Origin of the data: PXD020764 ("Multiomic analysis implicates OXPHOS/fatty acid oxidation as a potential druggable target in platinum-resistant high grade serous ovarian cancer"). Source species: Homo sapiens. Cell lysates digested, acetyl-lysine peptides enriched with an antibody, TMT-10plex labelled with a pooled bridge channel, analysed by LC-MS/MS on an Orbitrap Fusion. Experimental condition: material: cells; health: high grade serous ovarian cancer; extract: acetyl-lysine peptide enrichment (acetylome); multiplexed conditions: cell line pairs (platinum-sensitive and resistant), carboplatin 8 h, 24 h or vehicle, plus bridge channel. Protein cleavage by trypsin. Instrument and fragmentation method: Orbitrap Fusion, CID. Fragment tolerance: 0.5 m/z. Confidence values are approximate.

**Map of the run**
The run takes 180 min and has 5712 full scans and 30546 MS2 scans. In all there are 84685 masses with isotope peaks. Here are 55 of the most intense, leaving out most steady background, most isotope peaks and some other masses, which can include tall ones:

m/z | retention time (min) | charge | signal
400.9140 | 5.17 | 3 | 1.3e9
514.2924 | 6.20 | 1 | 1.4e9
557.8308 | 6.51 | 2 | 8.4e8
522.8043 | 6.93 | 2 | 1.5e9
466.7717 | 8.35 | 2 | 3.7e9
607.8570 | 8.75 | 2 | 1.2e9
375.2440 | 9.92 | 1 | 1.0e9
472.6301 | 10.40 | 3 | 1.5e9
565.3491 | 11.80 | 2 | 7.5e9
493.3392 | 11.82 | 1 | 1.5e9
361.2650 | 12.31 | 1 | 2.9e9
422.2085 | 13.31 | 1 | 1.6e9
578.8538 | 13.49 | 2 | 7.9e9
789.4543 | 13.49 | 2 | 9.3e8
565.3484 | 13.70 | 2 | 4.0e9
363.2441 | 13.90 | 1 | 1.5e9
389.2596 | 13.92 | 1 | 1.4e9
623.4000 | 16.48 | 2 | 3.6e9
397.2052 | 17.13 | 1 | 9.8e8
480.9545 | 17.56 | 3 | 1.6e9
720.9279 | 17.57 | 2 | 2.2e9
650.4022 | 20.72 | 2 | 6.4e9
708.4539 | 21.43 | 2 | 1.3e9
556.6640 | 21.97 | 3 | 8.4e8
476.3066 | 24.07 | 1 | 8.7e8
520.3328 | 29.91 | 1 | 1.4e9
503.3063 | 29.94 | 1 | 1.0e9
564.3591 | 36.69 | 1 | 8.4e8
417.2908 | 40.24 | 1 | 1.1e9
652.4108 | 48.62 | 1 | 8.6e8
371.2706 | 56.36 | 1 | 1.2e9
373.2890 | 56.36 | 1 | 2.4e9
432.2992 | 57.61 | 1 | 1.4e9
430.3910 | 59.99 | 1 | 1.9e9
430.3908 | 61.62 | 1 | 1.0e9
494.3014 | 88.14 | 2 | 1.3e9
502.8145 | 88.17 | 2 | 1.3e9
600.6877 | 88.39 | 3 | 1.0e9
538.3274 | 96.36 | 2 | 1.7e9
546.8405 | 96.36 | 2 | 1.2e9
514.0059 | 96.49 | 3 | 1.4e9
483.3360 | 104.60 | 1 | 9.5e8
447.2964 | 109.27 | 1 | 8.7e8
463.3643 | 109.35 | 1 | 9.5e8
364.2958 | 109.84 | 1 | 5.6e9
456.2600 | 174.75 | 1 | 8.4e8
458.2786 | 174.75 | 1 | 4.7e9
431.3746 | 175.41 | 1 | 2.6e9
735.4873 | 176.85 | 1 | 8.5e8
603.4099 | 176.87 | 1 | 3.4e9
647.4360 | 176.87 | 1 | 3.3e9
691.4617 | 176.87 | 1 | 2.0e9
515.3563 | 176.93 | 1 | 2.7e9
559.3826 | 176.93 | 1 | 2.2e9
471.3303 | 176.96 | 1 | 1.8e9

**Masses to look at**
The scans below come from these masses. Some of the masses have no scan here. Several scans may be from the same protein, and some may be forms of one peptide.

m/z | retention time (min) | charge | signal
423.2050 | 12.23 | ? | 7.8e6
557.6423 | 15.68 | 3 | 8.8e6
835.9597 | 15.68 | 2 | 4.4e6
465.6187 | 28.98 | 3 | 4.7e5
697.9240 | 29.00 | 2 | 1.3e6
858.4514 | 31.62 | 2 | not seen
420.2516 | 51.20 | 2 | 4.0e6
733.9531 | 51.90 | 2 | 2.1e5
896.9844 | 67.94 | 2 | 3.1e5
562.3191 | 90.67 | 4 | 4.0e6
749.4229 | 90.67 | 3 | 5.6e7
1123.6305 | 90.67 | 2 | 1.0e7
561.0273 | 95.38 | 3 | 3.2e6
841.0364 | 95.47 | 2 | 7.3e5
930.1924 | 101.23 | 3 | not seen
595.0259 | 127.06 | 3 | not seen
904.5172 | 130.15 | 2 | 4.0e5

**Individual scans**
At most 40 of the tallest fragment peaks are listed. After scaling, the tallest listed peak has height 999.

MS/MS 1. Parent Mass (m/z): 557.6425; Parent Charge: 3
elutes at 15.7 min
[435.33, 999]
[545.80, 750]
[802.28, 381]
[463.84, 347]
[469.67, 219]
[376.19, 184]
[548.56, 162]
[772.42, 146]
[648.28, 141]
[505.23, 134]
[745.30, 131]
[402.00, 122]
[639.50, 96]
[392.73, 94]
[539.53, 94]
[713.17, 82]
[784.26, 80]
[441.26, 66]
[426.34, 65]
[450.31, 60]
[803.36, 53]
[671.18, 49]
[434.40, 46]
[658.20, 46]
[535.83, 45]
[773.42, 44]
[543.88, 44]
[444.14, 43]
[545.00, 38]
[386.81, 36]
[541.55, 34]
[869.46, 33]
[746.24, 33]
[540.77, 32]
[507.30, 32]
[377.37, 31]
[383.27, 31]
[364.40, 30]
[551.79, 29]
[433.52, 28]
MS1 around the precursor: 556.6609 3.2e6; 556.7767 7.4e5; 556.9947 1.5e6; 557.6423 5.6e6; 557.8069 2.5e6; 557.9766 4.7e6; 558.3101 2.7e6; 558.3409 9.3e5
Leading candidate: (tmt)-AAGDGGSGPPEK(ac)K(tmt), probability 0.99
Protein: E3 ubiquitin-protein ligase BRE1B (RNF40, O75150)
Peak assignments: 376.19 y1, 377.37 y1 iso1, 386.81 y4++, 392.73 b8-H2O++, 402.00 b8++, 435.33 y5++, 450.31 b9++, 463.84 y6++, 507.30 y7++, 535.83 y8++, 648.28 b12++, 658.20 b6, 745.30 b7, 746.24 b7 iso1, 772.42 y4, 773.42 y4 iso1, 784.26 b8-H2O, 802.28 b8, 803.36 b8 iso1, 869.46 y5

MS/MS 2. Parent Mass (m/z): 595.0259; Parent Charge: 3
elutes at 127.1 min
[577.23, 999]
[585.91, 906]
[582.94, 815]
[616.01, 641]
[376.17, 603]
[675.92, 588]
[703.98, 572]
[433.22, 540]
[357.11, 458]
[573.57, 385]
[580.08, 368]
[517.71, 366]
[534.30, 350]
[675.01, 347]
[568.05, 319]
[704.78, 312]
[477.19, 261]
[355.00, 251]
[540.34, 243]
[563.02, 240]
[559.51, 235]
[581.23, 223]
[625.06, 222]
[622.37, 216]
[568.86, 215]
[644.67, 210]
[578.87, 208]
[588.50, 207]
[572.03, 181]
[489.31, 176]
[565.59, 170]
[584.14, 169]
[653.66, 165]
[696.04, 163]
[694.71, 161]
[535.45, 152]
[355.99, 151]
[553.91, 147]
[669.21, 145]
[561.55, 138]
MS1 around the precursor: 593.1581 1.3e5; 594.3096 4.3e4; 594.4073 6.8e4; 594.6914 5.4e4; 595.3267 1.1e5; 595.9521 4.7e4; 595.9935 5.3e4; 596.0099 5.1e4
Leading candidate: (tmt)-M(ox)QIFVK(ac)TLTGK(tmt) via the M+1 peak, probability 0.90
Protein: Ubiquitin-ribosomal protein eS31 fusion protein (RPS27A, P62979) (or a close relative)
Peak assignments: 376.17 y1, 433.22 y2, 477.19 a2, 517.71 b6++, 534.30 y3, 535.45 y3 iso1, 582.94 y8++, 625.06 b8++

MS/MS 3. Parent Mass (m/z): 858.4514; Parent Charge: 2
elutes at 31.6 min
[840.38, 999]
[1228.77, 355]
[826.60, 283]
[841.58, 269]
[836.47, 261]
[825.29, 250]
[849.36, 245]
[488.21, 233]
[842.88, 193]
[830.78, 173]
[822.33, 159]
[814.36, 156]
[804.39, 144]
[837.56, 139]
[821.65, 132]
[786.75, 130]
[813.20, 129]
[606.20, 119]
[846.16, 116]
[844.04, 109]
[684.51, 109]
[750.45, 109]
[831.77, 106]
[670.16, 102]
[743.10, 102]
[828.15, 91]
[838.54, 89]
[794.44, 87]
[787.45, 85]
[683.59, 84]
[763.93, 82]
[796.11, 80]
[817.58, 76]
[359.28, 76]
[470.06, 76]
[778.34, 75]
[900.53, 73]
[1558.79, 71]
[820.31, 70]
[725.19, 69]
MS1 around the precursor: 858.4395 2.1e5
Leading candidate: (tmt)-EEPC(cam)ALGAQSVK(ac)R, probability 0.90
Protein: Histone-lysine N-methyltransferase 2D (KMT2D, O14686)
Peak assignments: 359.28 b1, 470.06 b2-H2O, 488.21 b2, 787.45 y7, 849.36 prec-H2O++, 900.53 y8, 1228.77 y11

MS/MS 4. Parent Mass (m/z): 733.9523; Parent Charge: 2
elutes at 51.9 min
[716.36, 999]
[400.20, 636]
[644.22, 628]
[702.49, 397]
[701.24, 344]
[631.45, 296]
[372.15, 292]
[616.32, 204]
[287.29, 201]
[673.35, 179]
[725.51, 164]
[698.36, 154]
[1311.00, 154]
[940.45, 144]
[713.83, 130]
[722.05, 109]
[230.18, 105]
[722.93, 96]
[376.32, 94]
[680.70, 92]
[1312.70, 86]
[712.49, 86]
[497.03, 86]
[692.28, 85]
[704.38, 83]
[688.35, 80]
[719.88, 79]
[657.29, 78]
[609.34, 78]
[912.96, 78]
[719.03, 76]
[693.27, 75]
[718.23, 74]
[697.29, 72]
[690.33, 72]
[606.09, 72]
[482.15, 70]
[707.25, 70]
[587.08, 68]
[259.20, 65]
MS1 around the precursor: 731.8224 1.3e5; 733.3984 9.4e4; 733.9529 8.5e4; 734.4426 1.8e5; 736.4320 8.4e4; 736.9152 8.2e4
Leading candidate: (tmt)-AVSK(ac)LYASK(tmt), probability 0.60
Protein: Charged multivesicular body protein 3 (CHMP3, Q9Y3E7), if the peptide is right
Peak assignments: 372.15 a2, 376.32 y1, 400.20 b2, 657.29 b4, 697.29 y4

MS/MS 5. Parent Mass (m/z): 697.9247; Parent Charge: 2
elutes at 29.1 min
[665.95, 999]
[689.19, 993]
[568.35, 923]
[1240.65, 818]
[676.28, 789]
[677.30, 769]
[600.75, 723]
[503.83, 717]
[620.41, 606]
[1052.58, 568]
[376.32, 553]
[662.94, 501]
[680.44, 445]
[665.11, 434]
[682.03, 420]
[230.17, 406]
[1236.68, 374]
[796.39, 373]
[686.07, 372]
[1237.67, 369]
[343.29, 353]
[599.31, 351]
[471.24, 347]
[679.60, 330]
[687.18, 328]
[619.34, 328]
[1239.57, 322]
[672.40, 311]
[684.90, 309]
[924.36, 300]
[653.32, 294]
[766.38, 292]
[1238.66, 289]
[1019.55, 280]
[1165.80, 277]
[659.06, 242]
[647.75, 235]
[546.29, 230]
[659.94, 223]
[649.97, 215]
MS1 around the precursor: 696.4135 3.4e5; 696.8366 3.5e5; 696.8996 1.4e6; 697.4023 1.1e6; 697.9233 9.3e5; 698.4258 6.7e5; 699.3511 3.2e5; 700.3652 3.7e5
Leading candidate: (tmt)-IQQSYK(ac)K(tmt), probability 0.99
Protein: Thyroid transcription factor 1-associated protein 26 (CCDC59, Q9P031)
Peak assignments: 343.29 b1, 376.32 y1, 471.24 b2, 546.29 y2, 599.31 b3, 689.19 prec-H2O++, 796.39 y4, 924.36 y5, 1019.55 b6, 1052.58 y6

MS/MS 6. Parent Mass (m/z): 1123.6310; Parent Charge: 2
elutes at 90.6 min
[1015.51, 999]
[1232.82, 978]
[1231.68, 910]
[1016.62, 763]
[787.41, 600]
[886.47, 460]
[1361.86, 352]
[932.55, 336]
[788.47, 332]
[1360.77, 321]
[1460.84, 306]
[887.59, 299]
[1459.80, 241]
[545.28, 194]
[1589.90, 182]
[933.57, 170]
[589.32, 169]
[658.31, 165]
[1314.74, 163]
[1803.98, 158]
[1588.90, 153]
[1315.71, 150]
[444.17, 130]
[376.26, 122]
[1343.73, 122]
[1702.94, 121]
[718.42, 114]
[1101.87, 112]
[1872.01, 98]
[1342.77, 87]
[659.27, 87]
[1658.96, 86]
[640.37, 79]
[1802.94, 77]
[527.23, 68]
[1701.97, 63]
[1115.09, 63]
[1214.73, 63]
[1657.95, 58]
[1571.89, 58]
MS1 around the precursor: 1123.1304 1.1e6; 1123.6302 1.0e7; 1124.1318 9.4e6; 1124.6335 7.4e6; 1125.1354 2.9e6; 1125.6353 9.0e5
Leading candidate: (tmt)-TITLEVEPSDTIENVK(tmt), probability 0.99
Protein: Ubiquitin-ribosomal protein eS31 fusion protein (RPS27A, P62979) (or a close relative)
Peak assignments: 376.26 y1, 444.17 b2, 527.23 b3-H2O, 545.28 b3, 589.32 y3, 640.37 b4-H2O, 658.31 b4, 659.27 b4 iso1, 718.42 y4, 787.41 b5, 788.47 b5 iso1, 886.47 b6, 887.59 b6 iso1, 932.55 y6, 933.57 y6 iso1, 1015.51 b7, 1016.62 b7 iso1, 1214.73 y9-NH3, 1231.68 y9, 1314.74 b10, 1315.71 b10 iso1, 1342.77 y10-H2O, 1343.73 y10-NH3, 1360.77 y10, 1459.80 y11, 1571.89 y12-NH3, 1588.90 y12, 1589.90 y12 iso1, 1657.95 b13, 1701.97 y13, 1802.94 y14

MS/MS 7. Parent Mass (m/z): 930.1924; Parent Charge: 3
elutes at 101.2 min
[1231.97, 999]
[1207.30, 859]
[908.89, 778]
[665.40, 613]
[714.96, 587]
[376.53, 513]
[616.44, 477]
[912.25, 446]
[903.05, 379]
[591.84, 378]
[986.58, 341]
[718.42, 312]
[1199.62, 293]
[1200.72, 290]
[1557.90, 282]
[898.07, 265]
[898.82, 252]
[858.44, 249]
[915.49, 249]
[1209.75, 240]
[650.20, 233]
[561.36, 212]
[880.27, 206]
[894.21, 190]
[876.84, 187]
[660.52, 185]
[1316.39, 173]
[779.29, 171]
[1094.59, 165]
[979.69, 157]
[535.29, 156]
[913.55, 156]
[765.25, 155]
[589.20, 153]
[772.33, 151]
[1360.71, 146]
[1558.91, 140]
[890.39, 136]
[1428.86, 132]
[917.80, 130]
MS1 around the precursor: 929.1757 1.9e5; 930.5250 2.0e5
Relative to scan 6, the neutral mass is about 542.31 Da heavier. Recurring here: scan 6's y4 and y10. Shifted by that mass: scan 6's b2 to 986.58 (b7 here), b6 to 1428.86 (b11 here), b7 to 1557.90 (b12 here).
Leading candidate: (tmt)-TLTGK(ac)TITLEVEPSDTIENVK(tmt), probability 0.99
Protein: Ubiquitin-ribosomal protein eS31 fusion protein (RPS27A, P62979) (or a close relative)
Peak assignments: 616.44 y9++, 665.40 b10++, 714.96 b11++, 718.42 y4, 772.33 b5, 779.29 b12++, 915.49 y6-NH3, 979.69 b16++, 986.58 b7, 1094.59 y17++, 1207.30 b20++, 1360.71 y10, 1428.86 b11, 1557.90 b12, 1558.91 b12 iso1

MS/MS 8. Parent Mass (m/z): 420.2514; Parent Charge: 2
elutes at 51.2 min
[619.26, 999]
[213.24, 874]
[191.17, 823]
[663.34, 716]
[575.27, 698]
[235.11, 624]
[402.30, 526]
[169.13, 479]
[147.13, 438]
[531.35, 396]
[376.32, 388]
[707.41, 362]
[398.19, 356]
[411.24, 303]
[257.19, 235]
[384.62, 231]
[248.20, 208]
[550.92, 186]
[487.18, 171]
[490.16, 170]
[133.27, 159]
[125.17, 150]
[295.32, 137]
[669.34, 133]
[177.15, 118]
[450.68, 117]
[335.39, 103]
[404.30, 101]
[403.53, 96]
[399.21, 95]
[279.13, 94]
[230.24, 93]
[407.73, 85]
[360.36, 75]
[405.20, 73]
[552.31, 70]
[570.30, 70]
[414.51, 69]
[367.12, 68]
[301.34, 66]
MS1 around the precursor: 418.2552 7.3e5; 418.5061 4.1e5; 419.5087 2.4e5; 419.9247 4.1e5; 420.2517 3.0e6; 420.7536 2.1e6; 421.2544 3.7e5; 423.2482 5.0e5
Leading candidate: unknown

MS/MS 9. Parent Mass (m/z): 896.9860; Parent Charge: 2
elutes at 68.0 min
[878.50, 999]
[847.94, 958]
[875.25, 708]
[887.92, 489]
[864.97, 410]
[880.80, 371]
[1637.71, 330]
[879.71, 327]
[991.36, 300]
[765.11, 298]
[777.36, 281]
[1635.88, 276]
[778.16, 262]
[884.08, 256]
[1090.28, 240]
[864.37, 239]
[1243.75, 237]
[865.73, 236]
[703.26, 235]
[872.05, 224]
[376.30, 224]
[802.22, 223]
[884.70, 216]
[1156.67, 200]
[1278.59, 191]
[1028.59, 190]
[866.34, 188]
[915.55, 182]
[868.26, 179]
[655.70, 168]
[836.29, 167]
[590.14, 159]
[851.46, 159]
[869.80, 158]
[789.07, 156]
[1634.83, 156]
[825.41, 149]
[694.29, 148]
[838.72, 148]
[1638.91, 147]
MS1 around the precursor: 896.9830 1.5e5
Leading candidate: (tmt)-C(cam)C(cam)SGAIIVLTK(ac)SGR, probability 0.99
Protein: Pyruvate kinase PKM (PKM, P14618)
Peak assignments: 590.14 y5, 694.29 b4, 703.26 y6, 765.11 b5, 802.22 y7, 878.50 b6, 887.92 prec-H2O++, 915.55 y8, 991.36 b7, 1028.59 y9, 1090.28 b8, 1156.67 y11, 1243.75 y12

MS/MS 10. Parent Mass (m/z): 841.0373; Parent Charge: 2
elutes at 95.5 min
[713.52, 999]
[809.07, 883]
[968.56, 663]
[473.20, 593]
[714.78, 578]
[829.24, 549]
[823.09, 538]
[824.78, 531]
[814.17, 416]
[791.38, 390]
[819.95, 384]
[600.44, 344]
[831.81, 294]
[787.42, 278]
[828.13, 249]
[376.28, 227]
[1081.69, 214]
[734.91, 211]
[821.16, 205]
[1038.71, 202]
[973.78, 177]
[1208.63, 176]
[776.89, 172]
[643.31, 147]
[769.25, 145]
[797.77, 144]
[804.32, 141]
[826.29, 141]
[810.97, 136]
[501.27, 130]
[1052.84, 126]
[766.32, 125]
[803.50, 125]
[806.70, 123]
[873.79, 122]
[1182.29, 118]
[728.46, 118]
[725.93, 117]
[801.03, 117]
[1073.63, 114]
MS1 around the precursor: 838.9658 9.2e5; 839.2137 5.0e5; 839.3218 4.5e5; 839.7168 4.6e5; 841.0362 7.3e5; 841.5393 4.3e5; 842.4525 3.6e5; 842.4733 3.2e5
Leading candidate: (tmt)-LASVLPEVK(ac)PK(tmt), probability 0.99
Protein: Histone-lysine N-methyltransferase 2D (KMT2D, O14686)
Peak assignments: 376.28 y1, 473.20 y2 or a3, 501.27 b3, 600.44 b4, 643.31 y3, 713.52 b5, 968.56 y6, 1038.71 b8, 1081.69 y7, 1208.63 b9

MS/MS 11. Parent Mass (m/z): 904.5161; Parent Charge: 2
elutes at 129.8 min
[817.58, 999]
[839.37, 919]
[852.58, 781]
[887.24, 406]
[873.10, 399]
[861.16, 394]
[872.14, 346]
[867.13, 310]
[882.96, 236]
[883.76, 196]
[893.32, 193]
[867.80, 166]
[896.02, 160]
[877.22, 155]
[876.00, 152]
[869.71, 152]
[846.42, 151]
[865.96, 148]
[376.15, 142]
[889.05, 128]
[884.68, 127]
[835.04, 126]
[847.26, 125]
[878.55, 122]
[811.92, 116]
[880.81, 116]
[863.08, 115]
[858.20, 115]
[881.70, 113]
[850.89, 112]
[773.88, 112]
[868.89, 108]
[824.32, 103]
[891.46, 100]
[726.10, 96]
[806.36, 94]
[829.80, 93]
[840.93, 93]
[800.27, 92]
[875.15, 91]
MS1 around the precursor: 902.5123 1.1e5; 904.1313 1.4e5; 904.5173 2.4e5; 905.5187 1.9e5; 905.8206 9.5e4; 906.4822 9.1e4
Leading candidate: (tmt)-DTLTYFIYSVK(tmt), probability 0.60
Protein: Histone deacetylase complex subunit SAP30 (SAP30, O75446), if the peptide is right
Peak assignments: 376.15 y1

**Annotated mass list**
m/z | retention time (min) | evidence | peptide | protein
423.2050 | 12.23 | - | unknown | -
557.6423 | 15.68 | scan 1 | (tmt)-AAGDGGSGPPEK(ac)K(tmt) | RNF40
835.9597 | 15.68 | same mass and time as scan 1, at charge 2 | (tmt)-AAGDGGSGPPEK(ac)K(tmt) | RNF40
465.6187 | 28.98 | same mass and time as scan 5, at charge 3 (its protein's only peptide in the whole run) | (tmt)-IQQSYK(ac)K(tmt) | CCDC59 (rests on one peptide)
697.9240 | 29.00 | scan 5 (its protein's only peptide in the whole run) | (tmt)-IQQSYK(ac)K(tmt) | CCDC59 (rests on one peptide)
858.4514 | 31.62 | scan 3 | (tmt)-EEPC(cam)ALGAQSVK(ac)R | KMT2D
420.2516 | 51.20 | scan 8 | unknown | -
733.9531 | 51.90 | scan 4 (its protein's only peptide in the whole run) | (tmt)-AVSK(ac)LYASK(tmt) (uncertain) | CHMP3, if the peptide is right (rests on one peptide)
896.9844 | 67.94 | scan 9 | (tmt)-C(cam)C(cam)SGAIIVLTK(ac)SGR | PKM
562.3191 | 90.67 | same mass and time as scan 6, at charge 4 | (tmt)-TITLEVEPSDTIENVK(tmt) | RPS27A (or a close relative)
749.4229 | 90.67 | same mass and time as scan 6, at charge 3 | (tmt)-TITLEVEPSDTIENVK(tmt) | RPS27A (or a close relative)
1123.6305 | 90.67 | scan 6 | (tmt)-TITLEVEPSDTIENVK(tmt) | RPS27A (or a close relative)
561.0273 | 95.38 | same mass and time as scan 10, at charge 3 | (tmt)-LASVLPEVK(ac)PK(tmt) | KMT2D
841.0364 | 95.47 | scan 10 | (tmt)-LASVLPEVK(ac)PK(tmt) | KMT2D
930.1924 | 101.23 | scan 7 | (tmt)-TLTGK(ac)TITLEVEPSDTIENVK(tmt) | RPS27A (or a close relative)
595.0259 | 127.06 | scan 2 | (tmt)-M(ox)QIFVK(ac)TLTGK(tmt) via the M+1 peak | RPS27A (or a close relative)
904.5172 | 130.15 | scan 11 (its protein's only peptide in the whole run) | (tmt)-DTLTYFIYSVK(tmt) (uncertain) | SAP30, if the peptide is right (rests on one peptide)

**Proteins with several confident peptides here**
- Scans 2, 6 and 7: 3 peptides of Ubiquitin-ribosomal protein eS31 fusion protein (RPS27A, P62979). These scans cover residues 1-27 of its 156 residues. Each could also come from a close relative.
- Scans 3 and 10: 2 peptides of Histone-lysine N-methyltransferase 2D (KMT2D, O14686). These scans cover residues 3111-3121 and 4421-4433 of its 5537 residues.